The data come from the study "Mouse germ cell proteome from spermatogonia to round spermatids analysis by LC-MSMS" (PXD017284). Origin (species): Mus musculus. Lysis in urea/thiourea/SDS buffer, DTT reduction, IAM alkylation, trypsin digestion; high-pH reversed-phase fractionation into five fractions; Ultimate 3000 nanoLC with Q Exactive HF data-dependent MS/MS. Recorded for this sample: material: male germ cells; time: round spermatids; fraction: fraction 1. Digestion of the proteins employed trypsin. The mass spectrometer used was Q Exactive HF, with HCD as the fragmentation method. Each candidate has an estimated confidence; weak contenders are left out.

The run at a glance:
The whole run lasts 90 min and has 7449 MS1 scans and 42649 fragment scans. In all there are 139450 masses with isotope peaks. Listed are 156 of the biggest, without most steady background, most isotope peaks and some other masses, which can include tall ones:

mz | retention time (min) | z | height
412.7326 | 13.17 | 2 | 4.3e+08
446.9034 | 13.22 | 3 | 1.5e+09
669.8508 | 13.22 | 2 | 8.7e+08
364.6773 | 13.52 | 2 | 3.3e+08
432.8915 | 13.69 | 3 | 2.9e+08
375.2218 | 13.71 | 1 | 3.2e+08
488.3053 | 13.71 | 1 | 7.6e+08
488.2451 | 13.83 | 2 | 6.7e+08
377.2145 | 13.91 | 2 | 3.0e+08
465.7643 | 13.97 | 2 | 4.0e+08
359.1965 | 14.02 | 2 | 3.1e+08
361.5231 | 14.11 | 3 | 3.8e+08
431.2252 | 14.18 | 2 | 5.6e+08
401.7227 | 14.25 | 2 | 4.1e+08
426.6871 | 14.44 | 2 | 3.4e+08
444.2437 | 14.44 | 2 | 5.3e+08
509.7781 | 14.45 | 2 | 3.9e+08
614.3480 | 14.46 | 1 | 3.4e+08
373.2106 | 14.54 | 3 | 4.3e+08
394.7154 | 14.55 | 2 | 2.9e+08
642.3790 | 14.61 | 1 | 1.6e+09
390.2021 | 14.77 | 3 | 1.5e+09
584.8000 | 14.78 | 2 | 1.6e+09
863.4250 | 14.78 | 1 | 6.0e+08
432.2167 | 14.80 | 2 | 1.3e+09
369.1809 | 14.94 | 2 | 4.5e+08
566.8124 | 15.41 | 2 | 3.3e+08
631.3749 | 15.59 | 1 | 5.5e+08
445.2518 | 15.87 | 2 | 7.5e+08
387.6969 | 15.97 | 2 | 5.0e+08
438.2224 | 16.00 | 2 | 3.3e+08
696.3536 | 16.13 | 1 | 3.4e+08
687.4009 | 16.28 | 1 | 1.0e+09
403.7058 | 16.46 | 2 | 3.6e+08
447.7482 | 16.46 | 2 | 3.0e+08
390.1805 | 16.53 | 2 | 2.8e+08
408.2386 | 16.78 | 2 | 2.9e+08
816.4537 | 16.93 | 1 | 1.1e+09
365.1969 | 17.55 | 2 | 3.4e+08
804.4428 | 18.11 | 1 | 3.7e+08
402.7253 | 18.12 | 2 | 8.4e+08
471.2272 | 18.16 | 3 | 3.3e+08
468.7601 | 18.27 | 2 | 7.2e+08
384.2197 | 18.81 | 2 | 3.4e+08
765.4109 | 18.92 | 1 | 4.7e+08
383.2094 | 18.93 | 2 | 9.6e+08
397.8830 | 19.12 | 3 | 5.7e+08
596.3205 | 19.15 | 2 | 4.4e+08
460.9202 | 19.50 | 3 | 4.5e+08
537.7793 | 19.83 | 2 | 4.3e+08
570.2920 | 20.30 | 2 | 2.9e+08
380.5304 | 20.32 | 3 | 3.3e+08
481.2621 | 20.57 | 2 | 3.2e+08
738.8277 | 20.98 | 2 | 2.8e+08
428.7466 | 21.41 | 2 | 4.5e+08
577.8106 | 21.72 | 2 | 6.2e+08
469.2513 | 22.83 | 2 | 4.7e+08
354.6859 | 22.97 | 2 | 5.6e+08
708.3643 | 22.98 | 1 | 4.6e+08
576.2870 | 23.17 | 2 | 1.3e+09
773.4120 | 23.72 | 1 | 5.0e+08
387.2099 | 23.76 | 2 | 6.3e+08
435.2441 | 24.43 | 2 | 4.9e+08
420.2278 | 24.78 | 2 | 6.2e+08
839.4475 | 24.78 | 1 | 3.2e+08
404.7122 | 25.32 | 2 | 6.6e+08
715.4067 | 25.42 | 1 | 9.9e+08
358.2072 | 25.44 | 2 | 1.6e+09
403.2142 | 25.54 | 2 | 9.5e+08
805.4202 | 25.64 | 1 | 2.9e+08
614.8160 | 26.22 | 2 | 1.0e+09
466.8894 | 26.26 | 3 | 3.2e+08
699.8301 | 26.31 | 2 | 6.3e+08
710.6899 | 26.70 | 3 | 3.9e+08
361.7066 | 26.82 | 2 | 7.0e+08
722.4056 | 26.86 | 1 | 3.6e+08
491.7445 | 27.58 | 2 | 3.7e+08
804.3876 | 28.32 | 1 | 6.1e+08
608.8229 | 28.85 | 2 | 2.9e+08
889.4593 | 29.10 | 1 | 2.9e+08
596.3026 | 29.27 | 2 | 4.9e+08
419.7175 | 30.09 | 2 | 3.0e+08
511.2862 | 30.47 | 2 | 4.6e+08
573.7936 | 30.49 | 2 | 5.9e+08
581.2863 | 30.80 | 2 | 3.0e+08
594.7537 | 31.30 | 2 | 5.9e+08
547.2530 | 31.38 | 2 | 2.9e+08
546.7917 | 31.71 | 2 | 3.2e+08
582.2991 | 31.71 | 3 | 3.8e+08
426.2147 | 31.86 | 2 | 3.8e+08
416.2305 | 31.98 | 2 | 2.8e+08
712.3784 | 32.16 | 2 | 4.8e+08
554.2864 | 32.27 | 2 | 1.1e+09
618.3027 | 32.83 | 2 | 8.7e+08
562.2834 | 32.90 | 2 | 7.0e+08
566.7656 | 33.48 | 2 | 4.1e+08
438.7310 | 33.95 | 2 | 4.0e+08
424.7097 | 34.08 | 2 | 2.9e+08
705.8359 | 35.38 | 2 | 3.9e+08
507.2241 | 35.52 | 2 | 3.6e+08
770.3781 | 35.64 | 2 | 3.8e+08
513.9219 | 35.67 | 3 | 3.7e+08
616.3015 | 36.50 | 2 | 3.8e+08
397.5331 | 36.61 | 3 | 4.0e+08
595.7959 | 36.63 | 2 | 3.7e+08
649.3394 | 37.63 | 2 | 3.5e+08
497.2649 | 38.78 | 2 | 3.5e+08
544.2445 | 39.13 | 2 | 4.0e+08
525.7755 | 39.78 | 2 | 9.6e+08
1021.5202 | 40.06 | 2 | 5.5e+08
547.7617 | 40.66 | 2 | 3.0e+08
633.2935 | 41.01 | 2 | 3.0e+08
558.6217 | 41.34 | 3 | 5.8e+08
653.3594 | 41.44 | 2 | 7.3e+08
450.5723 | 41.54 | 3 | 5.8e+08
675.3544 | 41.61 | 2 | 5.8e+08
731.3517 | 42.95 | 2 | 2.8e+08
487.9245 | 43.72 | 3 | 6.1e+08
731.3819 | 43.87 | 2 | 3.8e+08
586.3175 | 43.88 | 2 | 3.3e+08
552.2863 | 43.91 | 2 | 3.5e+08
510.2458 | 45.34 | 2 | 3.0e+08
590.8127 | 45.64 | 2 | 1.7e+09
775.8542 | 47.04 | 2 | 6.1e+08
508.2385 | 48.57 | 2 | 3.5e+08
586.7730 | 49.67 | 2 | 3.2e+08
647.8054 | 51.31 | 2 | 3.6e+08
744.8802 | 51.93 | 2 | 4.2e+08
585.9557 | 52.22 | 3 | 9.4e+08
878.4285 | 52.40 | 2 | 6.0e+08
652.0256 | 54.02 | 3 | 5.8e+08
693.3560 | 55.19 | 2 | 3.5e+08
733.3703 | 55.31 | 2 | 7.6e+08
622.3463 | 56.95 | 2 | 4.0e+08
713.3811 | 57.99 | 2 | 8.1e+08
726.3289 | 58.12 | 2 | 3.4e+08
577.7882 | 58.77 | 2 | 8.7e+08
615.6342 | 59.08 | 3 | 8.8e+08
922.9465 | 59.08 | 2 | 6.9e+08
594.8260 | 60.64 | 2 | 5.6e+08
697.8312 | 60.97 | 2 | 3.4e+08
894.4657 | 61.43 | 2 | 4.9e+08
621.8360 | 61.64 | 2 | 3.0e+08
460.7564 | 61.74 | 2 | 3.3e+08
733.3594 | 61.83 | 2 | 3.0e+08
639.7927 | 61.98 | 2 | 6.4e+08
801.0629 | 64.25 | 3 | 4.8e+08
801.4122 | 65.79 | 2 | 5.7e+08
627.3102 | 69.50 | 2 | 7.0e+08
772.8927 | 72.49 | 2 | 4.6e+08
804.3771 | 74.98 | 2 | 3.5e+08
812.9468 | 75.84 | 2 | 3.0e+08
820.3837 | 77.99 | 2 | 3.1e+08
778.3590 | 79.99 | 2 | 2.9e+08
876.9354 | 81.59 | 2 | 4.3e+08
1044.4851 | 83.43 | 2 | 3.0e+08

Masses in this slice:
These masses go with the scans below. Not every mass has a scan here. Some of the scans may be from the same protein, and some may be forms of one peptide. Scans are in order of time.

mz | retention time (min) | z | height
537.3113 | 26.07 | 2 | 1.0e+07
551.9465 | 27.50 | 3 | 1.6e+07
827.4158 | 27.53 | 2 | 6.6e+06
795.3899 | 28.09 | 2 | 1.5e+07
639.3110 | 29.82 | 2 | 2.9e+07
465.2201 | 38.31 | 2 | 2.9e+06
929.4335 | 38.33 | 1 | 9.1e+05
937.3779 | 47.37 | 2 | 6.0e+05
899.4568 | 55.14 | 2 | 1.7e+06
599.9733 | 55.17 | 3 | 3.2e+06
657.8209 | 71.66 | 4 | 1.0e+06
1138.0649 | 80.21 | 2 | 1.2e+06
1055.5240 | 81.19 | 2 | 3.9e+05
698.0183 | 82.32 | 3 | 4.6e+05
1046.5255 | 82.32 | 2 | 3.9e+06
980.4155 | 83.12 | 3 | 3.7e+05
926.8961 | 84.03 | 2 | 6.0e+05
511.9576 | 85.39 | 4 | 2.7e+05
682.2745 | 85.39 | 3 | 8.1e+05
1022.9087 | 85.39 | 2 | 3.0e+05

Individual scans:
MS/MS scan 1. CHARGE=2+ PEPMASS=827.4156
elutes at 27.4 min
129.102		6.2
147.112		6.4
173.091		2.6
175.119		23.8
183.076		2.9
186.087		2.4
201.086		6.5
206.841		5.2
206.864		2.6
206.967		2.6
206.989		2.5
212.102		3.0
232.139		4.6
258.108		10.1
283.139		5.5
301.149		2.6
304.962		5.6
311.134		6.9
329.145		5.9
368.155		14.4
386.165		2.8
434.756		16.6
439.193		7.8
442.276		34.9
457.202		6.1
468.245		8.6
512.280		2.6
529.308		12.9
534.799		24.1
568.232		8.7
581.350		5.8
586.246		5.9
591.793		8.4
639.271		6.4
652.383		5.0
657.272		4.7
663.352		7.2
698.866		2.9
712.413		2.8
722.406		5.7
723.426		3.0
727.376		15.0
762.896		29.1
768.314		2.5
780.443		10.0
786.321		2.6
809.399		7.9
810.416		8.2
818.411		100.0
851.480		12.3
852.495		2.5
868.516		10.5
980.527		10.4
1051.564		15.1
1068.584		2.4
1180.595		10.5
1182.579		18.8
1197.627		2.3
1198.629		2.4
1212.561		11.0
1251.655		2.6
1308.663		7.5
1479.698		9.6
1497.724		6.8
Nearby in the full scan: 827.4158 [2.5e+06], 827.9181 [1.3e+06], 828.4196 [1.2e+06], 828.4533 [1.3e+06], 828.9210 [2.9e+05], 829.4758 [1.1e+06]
Candidate: EAGAGAEAEAGAARPLGR
Confidence in the match: near certain
Source protein: Nuclear protein localization protein 4 homolog (Nploc4, A0A991EQV5)
Explained peaks: 173.091 [a2]; 175.119 [y1]; 183.076 [b2-H2O]; 186.087 [GAG internal]; 201.086 [b2]; 232.139 [y2]; 258.108 [b3]; 301.149 [a4]; 311.134 [b4-H2O]; 329.145 [b4]; 368.155 [b5-H2O]; 386.165 [b5]; 434.756 [y9^2]; 439.193 [b6-H2O]; 442.276 [y4]; 457.202 [b6]; 534.799 [y11^2]; 568.232 [b7-H2O]; 581.350 [y5-NH3]; 586.246 [b7]; 639.271 [b8-H2O]; 652.383 [y6-NH3]; 657.272 [b8]; 663.352 [y14^2]; 698.866 [y15^2]; 723.426 [y7-NH3]; 727.376 [y16^2]; 762.896 [y17^2]; 768.314 [b9-H2O]; 780.443 [y8-NH3]; 786.321 [b9]; 818.411 [p-H2O^2]; 851.480 [y9-NH3]; 868.516 [y9]; 980.527 [y10-NH3]; 1051.564 [y11-NH3]; 1068.584 [y11]; 1180.595 [y12-NH3]; 1197.627 [y12]; 1198.629 [y12 13C]; 1212.561 [b14]; 1251.655 [y13-NH3]; 1308.663 [y14-NH3]; 1479.698 [b17]

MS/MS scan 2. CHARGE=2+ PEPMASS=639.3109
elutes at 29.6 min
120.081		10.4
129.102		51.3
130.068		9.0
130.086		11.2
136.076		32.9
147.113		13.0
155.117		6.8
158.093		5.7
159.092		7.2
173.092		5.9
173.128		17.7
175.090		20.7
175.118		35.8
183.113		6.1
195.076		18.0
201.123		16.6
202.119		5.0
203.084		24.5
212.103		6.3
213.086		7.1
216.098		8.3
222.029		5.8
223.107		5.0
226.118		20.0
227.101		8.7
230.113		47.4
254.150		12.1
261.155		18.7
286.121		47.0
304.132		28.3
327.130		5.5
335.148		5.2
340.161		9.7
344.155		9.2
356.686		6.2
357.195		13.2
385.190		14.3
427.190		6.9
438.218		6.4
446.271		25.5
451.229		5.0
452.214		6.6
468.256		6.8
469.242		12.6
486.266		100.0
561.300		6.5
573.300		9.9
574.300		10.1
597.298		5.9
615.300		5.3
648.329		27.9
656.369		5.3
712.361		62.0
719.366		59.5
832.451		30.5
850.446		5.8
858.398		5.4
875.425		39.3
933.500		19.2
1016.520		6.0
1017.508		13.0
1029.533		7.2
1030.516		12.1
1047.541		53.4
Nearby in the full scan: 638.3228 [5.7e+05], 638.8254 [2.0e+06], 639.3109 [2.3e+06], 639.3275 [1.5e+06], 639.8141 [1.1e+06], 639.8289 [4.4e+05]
Candidate: MATVYPEPQNK
Confidence in the match: near certain
Source protein: NADP-dependent malic enzyme (Me1, P06801)
Explained peaks: 129.102 [y1-H2O]; 130.086 [y1-NH3]; 136.076 [imm. Y]; 147.113 [y1]; 173.092 [AT internal]; 173.128 [TV-CO internal]; 175.090 [a2]; 183.113 [TV-H2O internal]; 201.123 [TV internal]; 203.084 [b2]; 226.118 [PQ internal]; 227.101 [PE internal]; 261.155 [y2]; 286.121 [b3-H2O]; 304.132 [b3]; 340.161 [PQN internal]; 356.686 [y6^2]; 385.190 [b4-H2O]; 438.218 [y7^2]; 452.214 [PEPQ internal]; 468.256 [y4-H2O]; 469.242 [y4-NH3]; 486.266 [y4]; 597.298 [y5-H2O]; 712.361 [y6]; 858.398 [y7-NH3]; 875.425 [y7]
Further peaks fit a co-eluting peptide: TQNTLASDSLAR (2+, m/z 638.83): 175.118 [y1]; 230.113 [b2]; 344.155 [b3]; 446.271 [y4]; 561.300 [y5]; 648.329 [y6]; 719.366 [y7]; 832.451 [y8]; 933.500 [y9]; 1047.541 [y10]

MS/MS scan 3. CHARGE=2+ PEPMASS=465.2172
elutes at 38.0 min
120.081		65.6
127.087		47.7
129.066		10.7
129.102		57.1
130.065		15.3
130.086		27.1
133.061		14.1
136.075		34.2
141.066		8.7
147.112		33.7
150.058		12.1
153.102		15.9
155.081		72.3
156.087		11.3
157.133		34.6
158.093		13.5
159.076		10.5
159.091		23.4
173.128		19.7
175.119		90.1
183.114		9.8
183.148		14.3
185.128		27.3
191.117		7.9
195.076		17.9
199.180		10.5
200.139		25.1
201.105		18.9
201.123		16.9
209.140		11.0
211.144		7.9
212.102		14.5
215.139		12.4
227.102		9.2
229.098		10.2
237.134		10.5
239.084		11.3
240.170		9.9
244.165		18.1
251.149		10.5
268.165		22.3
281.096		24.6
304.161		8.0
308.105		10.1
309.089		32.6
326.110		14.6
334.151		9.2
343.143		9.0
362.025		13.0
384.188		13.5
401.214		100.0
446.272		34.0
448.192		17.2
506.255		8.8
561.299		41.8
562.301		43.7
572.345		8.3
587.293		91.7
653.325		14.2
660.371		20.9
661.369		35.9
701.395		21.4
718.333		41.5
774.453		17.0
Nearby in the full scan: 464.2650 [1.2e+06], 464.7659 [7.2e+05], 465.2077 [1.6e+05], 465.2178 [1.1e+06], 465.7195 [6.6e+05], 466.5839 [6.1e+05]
Candidate: NPMWPER
Confidence in the match: near certain
Source protein: Dynein axonemal intermediate chain 4 (Dnai4, E9PYY5)
Explained peaks: 158.093 [y1-NH3]; 159.091 [imm. W]; 175.119 [y1]; 195.076 [b2-NH3]; 212.102 [b2]; 304.161 [y2]; 343.143 [b3]; 384.188 [y3-NH3]; 401.214 [y3]; 587.293 [y4]; 718.333 [y5]

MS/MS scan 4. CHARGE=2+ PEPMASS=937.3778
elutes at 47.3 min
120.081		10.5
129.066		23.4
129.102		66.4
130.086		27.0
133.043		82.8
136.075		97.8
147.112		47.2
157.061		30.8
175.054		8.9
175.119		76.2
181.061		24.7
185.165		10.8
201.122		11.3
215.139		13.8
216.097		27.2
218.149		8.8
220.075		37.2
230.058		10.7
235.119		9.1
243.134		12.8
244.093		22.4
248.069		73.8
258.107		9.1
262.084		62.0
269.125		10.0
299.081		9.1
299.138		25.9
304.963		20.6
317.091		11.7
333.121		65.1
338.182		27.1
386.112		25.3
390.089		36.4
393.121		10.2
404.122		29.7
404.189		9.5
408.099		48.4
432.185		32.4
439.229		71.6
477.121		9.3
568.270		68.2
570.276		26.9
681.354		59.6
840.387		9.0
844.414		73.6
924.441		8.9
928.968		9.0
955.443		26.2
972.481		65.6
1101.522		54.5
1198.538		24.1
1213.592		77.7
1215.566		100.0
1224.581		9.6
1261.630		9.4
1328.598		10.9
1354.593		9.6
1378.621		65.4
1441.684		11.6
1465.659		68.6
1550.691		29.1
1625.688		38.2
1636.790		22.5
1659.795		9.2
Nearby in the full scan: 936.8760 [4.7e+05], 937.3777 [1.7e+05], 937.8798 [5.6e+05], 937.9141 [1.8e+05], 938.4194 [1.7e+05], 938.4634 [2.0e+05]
Candidate: C(cam)SC(cam)SYNEQYLETYR at M+1
Confidence in the match: near certain
Source protein: Dynein axonemal intermediate chain 4 (Dnai4, E9PYY5)
Explained peaks: 133.043 [a1]; 136.075 [imm. Y]; 175.119 [y1]; 215.139 [LE-CO internal]; 216.097 [NE-CO internal]; 220.075 [a2]; 230.058 [b2-H2O]; 243.134 [LE internal]; 244.093 [NE internal]; 248.069 [b2]; 258.107 [EQ internal]; 338.182 [y2]; 390.089 [b3-H2O]; 408.099 [b3]; 439.229 [y3]; 477.121 [b4-H2O]; 568.270 [y4]; 681.354 [y5]; 844.414 [y6]; 955.443 [y7-NH3]; 972.481 [y7]; 1101.522 [y8]; 1198.538 [y9-NH3]; 1215.566 [y9]; 1378.621 [y10]; 1465.659 [y11]; 1625.688 [y12]

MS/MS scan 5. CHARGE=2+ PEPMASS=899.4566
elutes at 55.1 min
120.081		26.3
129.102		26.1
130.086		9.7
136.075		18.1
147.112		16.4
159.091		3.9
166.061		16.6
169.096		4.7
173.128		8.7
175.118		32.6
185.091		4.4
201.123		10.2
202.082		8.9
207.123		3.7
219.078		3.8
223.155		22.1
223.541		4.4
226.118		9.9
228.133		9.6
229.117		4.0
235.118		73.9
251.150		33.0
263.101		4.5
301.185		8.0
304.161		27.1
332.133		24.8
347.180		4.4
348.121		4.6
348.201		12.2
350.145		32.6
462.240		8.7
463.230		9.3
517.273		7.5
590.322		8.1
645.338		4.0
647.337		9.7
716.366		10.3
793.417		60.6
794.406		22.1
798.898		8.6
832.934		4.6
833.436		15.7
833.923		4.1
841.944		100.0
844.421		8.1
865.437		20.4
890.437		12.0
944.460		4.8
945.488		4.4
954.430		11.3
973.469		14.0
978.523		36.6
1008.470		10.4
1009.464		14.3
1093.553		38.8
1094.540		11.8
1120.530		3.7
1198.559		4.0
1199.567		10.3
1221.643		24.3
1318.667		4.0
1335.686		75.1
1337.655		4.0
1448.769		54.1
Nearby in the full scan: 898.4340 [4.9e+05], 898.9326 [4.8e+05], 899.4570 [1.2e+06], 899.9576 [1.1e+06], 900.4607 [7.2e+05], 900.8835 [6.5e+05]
Candidate: DPHLNKDLAFTLEER
Confidence in the match: near certain
Source protein: NADP-dependent malic enzyme (Me1, P06801)
Explained peaks: 120.081 [imm. F]; 175.118 [y1]; 185.091 [a2]; 201.123 [DL-CO internal]; 207.123 [PH-CO internal]; 223.155 [HL-CO internal]; 228.133 [LN internal]; 229.117 [DL internal]; 235.118 [PH internal]; 251.150 [HL internal]; 304.161 [y2]; 332.133 [b3-H2O]; 348.201 [PHL internal]; 350.145 [b3]; 463.230 [b4]; 647.337 [y5]; 793.417 [y13^2]; 794.406 [y6]; 832.934 [y14-H2O^2]; 833.436 [y14-NH3^2]; 841.944 [y14^2]; 865.437 [y7]; 978.523 [y8]; 1093.553 [y9]; 1221.643 [y10]; 1318.667 [y11-NH3]; 1335.686 [y11]; 1448.769 [y12]

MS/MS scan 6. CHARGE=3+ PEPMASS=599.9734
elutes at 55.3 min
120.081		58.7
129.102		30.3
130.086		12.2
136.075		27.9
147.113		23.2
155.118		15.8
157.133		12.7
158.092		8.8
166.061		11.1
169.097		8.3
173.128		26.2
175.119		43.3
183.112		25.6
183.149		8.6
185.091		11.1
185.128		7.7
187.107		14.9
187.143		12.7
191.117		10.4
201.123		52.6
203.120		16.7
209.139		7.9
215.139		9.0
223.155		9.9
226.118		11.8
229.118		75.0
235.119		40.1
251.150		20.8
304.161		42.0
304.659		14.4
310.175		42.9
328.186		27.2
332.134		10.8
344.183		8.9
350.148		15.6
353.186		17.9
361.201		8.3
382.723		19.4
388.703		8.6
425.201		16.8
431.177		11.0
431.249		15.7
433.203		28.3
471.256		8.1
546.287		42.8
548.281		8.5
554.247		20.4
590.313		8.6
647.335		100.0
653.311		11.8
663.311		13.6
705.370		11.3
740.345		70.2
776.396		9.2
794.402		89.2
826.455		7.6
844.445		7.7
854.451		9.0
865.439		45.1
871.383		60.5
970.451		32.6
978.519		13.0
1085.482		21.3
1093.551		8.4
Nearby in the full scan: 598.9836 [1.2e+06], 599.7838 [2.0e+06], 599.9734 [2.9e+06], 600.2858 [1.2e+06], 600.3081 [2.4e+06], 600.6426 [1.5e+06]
Same neutral mass as scan 5, in a different charge state and at about the same time. Recurring here: that scan's b3, y1, y2, y5, y6, y7, y8 and y9.
Candidate: DPHLNKDLAFTLEER
Confidence in the match: near certain
Source protein: NADP-dependent malic enzyme (Me1, P06801)
Explained peaks: 120.081 [imm. F]; 158.092 [y1-NH3]; 175.119 [y1]; 185.091 [a2]; 304.161 [y2]; 332.134 [b3-H2O]; 344.183 [b6-H2O^2]; 350.148 [b3]; 353.186 [b6^2]; 388.703 [y6-H2O^2]; 433.203 [y3]; 471.256 [LNKD internal]; 546.287 [y4]; 647.335 [y5]; 705.370 [b6]; 776.396 [y6-H2O]; 794.402 [y6]; 865.439 [y7]; 978.519 [y8]; 1093.551 [y9]

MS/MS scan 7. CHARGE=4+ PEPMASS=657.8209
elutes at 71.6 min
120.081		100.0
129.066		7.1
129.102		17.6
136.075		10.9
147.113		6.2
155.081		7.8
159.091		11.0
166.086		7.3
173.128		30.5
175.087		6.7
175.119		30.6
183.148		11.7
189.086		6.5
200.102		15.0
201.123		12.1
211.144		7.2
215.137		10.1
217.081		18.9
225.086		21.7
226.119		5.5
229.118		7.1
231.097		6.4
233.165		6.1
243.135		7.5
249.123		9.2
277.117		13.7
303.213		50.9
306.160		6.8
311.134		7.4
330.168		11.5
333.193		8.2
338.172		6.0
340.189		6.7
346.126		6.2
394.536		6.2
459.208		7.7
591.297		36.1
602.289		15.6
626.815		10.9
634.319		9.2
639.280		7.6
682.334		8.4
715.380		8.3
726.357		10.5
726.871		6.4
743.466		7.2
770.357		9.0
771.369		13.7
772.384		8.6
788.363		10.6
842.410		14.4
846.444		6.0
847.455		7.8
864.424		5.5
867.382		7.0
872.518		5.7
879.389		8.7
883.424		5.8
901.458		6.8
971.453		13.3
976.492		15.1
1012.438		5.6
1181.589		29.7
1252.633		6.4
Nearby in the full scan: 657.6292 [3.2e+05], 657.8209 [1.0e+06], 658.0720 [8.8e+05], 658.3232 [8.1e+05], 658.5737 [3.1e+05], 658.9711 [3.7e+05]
Candidate: TDILDTEIFEAQAPIEAHSEDKR
Confidence in the match: near certain
Source protein: PHD finger protein 3 (Phf3, B2RQG2)
Explained peaks: 120.081 [imm. F]; 175.119 [y1]; 183.148 [PI-CO internal]; 189.086 [a2]; 200.102 [AQ internal]; 201.123 [DI-CO internal]; 211.144 [PI internal]; 215.137 [EI-CO internal]; 217.081 [b2]; 229.118 [DI internal]; 231.097 [TE internal]; 243.135 [EI internal]; 249.123 [FE-CO internal]; 277.117 [FE internal]; 303.213 [y2]; 330.168 [b3]; 346.126 [DTE internal]; 394.536 [y10^3]; 459.208 [LDTE internal]; 591.297 [y10^2]; 626.815 [y11^2]; 634.319 [y5]; 682.334 [y12-NH3^2]; 726.357 [y13^2]; 770.357 [b7-H2O]; 771.369 [y6]; 788.363 [b7]; 842.410 [y7]; 864.424 [y15^2]; 883.424 [b8-H2O]; 901.458 [b8]; 971.453 [y8]; 976.492 [y17-H2O^2]; 1181.589 [y10]; 1252.633 [y11]

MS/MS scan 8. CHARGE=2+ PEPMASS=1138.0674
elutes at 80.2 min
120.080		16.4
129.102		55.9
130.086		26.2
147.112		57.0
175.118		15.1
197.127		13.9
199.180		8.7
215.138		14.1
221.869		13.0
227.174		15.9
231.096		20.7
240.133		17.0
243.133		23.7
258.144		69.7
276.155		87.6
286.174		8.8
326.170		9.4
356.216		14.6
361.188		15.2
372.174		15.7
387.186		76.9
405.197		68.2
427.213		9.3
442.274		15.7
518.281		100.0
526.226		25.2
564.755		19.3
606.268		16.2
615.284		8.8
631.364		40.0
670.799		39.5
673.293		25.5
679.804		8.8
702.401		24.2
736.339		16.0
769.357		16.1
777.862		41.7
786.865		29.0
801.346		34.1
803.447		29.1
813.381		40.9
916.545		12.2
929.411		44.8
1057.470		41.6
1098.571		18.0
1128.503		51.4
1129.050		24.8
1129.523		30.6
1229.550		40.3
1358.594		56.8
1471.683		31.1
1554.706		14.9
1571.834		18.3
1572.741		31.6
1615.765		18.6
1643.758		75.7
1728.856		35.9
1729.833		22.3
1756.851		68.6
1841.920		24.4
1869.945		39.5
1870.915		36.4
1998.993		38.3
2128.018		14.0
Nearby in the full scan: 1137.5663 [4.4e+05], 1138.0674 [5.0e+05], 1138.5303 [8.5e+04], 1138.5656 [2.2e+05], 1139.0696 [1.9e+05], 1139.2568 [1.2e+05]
Candidate: ETQLRAEC(cam)ARQTQLALEEK at M+1
Confidence in the match: toss-up
Also possible: ETQLRAEC(cam)ARQ(deam)TQLALEEK, long shot; ETQLRAEC(cam)ARQTQ(deam)LALEEK, long shot; ETQ(deam)LRAEC(cam)ARQTQLALEEK, long shot
Either deamidation, or the instrument picked a heavier isotope.
Source protein: Plasmalemma vesicle-associated protein (Plvap, Q91VC4), if the peptide is right
Explained peaks (first sequence): 129.102 [y1-H2O]; 130.086 [y1-NH3]; 147.112 [y1]; 231.096 [b2]; 258.144 [y2-H2O]; 276.155 [y2]; 372.174 [LEE internal]; 387.186 [y3-H2O]; 405.197 [y3]; 518.281 [y4]; 702.401 [y6]; 777.862 [b13-H2O^2]; 1129.050 [p-NH3^2]; 1572.741 [b13]; 1756.851 [b15]; 1869.945 [b16]; 1998.993 [b17]; 2128.018 [b18]

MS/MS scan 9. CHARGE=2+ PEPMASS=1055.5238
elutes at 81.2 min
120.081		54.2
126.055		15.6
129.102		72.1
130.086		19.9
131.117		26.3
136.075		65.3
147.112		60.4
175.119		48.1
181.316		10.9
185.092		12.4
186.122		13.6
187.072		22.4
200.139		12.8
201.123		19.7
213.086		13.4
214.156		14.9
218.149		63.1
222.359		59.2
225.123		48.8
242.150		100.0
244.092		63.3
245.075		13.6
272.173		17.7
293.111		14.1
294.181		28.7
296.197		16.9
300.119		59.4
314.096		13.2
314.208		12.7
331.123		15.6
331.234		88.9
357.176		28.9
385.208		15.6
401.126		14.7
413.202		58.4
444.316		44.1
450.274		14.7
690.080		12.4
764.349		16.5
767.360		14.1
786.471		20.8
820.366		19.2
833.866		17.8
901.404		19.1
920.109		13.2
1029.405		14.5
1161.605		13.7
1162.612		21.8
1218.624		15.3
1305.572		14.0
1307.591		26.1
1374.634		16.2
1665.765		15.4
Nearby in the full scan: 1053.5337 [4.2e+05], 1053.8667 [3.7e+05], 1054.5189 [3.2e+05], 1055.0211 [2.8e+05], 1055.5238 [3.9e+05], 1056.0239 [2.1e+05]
Candidate: IQDSESSSLM(ox)DIENVILAK at M+2
Confidence in the match: very likely
Source protein: Dynein axonemal intermediate chain 4 (Dnai4, E9PYY5)
Explained peaks: 129.102 [y1-H2O]; 130.086 [y1-NH3]; 147.112 [y1]; 200.139 [y2-H2O]; 201.123 [y2-NH3]; 214.156 [a2]; 218.149 [y2]; 225.123 [b2-NH3]; 242.150 [b2]; 314.208 [y3-NH3]; 331.123 [QDS internal]; 331.234 [y3]; 357.176 [b3]; 444.316 [y4]; 786.471 [y7]; 1161.605 [y10]; 1162.612 [y10 13C]

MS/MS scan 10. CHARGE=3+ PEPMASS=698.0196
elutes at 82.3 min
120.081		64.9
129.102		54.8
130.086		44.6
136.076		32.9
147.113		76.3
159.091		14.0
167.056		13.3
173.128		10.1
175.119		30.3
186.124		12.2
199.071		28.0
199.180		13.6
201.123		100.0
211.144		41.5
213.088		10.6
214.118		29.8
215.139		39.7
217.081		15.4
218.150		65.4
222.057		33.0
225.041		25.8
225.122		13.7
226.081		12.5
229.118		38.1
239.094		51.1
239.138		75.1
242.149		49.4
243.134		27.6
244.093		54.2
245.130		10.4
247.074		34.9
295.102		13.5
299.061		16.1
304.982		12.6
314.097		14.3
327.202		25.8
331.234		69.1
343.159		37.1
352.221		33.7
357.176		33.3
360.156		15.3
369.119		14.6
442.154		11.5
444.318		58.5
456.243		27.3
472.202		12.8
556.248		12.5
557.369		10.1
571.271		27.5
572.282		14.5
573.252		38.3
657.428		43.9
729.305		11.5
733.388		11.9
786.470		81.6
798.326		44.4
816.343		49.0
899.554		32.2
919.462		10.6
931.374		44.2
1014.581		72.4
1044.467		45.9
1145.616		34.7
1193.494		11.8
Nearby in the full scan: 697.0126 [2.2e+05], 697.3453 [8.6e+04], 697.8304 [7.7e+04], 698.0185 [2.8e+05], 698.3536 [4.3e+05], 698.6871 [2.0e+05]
Candidate: IQDSESSSLMDIENVILAK
Confidence in the match: near certain
Source protein: Dynein axonemal intermediate chain 4 (Dnai4, E9PYY5)
Explained peaks: 129.102 [y1-H2O]; 130.086 [y1-NH3]; 147.113 [y1]; 186.124 [NV-CO internal]; 199.071 [SE-H2O internal]; 201.123 [y2-NH3]; 214.118 [NV internal]; 215.139 [IE-CO internal]; 217.081 [SE internal]; 218.150 [y2]; 225.122 [b2-NH3]; 229.118 [DI internal]; 242.149 [b2]; 243.134 [IE internal]; 244.093 [QD internal]; 245.130 [LM internal]; 247.074 [MD internal]; 327.202 [NVI internal]; 331.234 [y3]; 343.159 [ENV internal]; 357.176 [b3]; 360.156 [LMD internal]; 444.318 [y4]; 456.243 [IENV internal]; 472.202 [DIEN internal]; 573.252 [b5]; 657.428 [y6]; 729.305 [b7-H2O]; 786.470 [y7]; 816.343 [b8-H2O]; 899.554 [y8]; 1014.581 [y9]; 1145.616 [y10]; 1193.494 [b11]

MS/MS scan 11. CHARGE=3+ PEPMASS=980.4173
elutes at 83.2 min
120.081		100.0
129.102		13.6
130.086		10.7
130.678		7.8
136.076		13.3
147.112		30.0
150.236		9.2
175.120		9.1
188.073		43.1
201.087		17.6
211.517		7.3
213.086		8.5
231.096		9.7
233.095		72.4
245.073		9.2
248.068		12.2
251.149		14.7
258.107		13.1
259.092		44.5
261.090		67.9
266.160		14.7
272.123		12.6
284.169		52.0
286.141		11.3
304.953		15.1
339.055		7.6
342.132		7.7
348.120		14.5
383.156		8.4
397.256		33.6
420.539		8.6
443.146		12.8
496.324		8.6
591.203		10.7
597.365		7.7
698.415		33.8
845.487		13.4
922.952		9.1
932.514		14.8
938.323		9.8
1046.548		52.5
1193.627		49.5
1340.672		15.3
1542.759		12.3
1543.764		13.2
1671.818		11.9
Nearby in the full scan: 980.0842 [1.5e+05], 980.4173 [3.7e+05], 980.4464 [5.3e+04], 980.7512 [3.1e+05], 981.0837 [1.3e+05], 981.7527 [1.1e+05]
Candidate: MESC(cam)TEEAAEEESDFFNSFTTVLHK at M+1
Confidence in the match: near certain
Source protein: PHD finger protein 3 (Phf3, B2RQG2)
Explained peaks: 120.081 [imm. F]; 129.102 [y1-H2O]; 130.086 [y1-NH3]; 147.112 [y1]; 201.087 [EA internal]; 213.086 [TE-H2O internal]; 231.096 [TE internal]; 233.095 [a2]; 248.068 [SC(cam) internal]; 251.149 [LH internal]; 259.092 [EE internal]; 261.090 [b2]; 266.160 [y2-H2O]; 272.123 [EAA internal]; 284.169 [y2]; 348.120 [b3]; 397.256 [y3]; 496.324 [y4]; 597.365 [y5]; 698.415 [y6]; 845.487 [y7]; 932.514 [y8]; 938.323 [b8]; 1046.548 [y9]; 1193.627 [y10]; 1542.759 [y13]; 1543.764 [y13 13C]; 1671.818 [y14]

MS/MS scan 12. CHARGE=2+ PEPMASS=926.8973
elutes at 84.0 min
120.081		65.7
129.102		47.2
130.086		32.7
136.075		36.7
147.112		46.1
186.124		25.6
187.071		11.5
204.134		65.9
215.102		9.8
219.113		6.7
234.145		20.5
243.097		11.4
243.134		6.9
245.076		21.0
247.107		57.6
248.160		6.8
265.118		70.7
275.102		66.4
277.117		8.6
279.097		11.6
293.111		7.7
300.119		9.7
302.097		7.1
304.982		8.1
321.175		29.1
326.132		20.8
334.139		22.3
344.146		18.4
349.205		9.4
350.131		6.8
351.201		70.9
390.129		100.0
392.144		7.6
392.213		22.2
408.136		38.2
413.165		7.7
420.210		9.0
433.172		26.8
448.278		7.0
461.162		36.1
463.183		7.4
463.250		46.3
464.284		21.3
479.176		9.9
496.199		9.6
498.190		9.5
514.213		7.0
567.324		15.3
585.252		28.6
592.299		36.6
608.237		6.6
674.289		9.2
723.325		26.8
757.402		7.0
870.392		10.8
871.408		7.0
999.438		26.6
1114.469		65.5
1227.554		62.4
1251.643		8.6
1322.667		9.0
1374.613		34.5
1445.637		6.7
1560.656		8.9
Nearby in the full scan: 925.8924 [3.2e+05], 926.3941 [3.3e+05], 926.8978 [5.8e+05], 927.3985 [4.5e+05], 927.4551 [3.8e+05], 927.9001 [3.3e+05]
Candidate: EYDAFLDEFMEAASSK
Confidence in the match: near certain
Source protein: NADP-dependent malic enzyme (Me1, P06801)
Explained peaks: 120.081 [imm. F]; 129.102 [y1-H2O]; 130.086 [y1-NH3]; 136.075 [imm. Y]; 147.112 [y1]; 187.071 [DA internal]; 219.113 [AF internal]; 234.145 [y2]; 245.076 [DE internal]; 265.118 [a2]; 275.102 [b2-H2O]; 277.117 [EF internal]; 279.097 [YD internal]; 293.111 [b2]; 321.175 [y3]; 334.139 [DAF internal]; 350.131 [YDA internal]; 390.129 [b3-H2O]; 392.144 [DEF internal]; 392.213 [y4]; 408.136 [b3]; 461.162 [b4-H2O]; 463.250 [y5]; 479.176 [b4]; 592.299 [y6]; 608.237 [b5-H2O]; 723.325 [y7]; 870.392 [y8]; 999.438 [y9]; 1114.469 [y10]; 1227.554 [y11]; 1374.613 [y12]; 1445.637 [y13]

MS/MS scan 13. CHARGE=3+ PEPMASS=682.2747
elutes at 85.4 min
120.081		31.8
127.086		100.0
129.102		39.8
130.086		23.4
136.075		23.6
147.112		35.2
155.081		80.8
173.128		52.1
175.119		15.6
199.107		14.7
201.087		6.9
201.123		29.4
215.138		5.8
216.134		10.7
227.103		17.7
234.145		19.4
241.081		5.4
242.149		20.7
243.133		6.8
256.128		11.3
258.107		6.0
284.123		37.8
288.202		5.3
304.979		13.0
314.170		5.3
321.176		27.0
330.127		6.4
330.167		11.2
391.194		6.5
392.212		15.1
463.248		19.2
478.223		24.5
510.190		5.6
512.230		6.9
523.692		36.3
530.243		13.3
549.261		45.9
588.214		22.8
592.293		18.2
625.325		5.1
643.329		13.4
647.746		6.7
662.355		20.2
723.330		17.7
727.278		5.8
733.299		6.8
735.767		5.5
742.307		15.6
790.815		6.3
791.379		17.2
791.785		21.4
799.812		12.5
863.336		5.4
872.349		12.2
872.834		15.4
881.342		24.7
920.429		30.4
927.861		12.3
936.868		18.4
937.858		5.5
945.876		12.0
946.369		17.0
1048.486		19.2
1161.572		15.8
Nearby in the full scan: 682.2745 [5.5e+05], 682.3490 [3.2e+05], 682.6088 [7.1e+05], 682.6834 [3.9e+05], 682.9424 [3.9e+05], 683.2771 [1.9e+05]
Compared with scan 12, the neutral mass is about 192.02 Da heavier. The peaks in common include that scan's y1, y2, y3, y4, y5, y6 and y7.
Candidate: GPEYDAFLDEFMEAASSK + a calcium ion in place of two protons (+37.947 Da) (site open)
Confidence in the match: very likely
Source protein: NADP-dependent malic enzyme (Me1, P06801)
Explained peaks: 120.081 [imm. F]; 127.086 [a2]; 129.102 [y1-H2O]; 130.086 [y1-NH3]; 136.075 [imm. Y]; 147.112 [y1]; 155.081 [b2]; 199.107 [PE-CO internal]; 201.087 [EA internal]; 216.134 [y2-H2O]; 227.103 [PE internal]; 234.145 [y2]; 256.128 [a3]; 284.123 [b3]; 321.176 [y3]; 392.212 [y4]; 463.248 [y5]; 592.293 [y6]; 723.330 [y7]; 790.815 [y14-H2O^2]; 799.812 [y14^2]; 872.349 [y15-H2O^2]; 872.834 [y15-NH3^2]; 881.342 [y15^2]; 936.868 [y16-H2O^2]; 945.876 [y16^2]

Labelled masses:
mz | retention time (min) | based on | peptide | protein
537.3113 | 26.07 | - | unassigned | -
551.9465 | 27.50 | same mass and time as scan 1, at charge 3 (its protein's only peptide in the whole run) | EAGAGAEAEAGAARPLGR | Nploc4 (rests on one peptide)
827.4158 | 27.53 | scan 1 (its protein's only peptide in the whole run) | EAGAGAEAEAGAARPLGR | Nploc4 (rests on one peptide)
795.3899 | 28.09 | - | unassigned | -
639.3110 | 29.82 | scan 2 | MATVYPEPQNK | Me1
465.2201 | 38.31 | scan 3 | NPMWPER | Dnai4
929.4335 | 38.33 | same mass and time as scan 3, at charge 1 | NPMWPER | Dnai4
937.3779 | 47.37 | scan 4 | C(cam)SC(cam)SYNEQYLETYR at M+1 | Dnai4
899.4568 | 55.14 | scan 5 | DPHLNKDLAFTLEER | Me1
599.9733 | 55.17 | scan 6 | DPHLNKDLAFTLEER | Me1
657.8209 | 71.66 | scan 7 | TDILDTEIFEAQAPIEAHSEDKR | Phf3
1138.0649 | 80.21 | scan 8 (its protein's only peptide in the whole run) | ETQLRAEC(cam)ARQTQLALEEK at M+1 (only a guess) | Plvap, if the peptide is right (rests on one peptide)
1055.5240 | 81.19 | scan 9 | IQDSESSSLM(ox)DIENVILAK at M+2 | Dnai4
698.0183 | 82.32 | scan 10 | IQDSESSSLMDIENVILAK | Dnai4
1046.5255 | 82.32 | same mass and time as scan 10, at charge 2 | IQDSESSSLMDIENVILAK | Dnai4
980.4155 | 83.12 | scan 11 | MESC(cam)TEEAAEEESDFFNSFTTVLHK at M+1 | Phf3
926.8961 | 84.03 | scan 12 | EYDAFLDEFMEAASSK | Me1
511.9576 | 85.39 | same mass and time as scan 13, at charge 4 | GPEYDAFLDEFMEAASSK plus a calcium ion in place of two protons (+37.947 Da), site not determined | Me1
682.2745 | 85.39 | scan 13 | GPEYDAFLDEFMEAASSK with a calcium ion in place of two protons (+37.947 Da); the site is not settled | Me1
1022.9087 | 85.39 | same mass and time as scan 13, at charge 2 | GPEYDAFLDEFMEAASSK, carrying a calcium ion in place of two protons (+37.947 Da) at an undetermined site | Me1

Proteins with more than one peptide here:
- Scans 2, 5, 6, 12 and 13: 4 peptides of NADP-dependent malic enzyme (Me1, P06801). These scans cover residues 21-35, 218-235 and 526-536 of its 572 residues.
- Scans 3, 4, 9 and 10: 3 peptides of Dynein axonemal intermediate chain 4 (Dnai4, E9PYY5). These scans cover residues 315-333, 484-490 and 647-660 of its 807 residues.
- Scans 7 and 11: 2 peptides of PHD finger protein 3 (Phf3, B2RQG2). These scans cover residues 755-777 and 1362-1386 of its 2025 residues.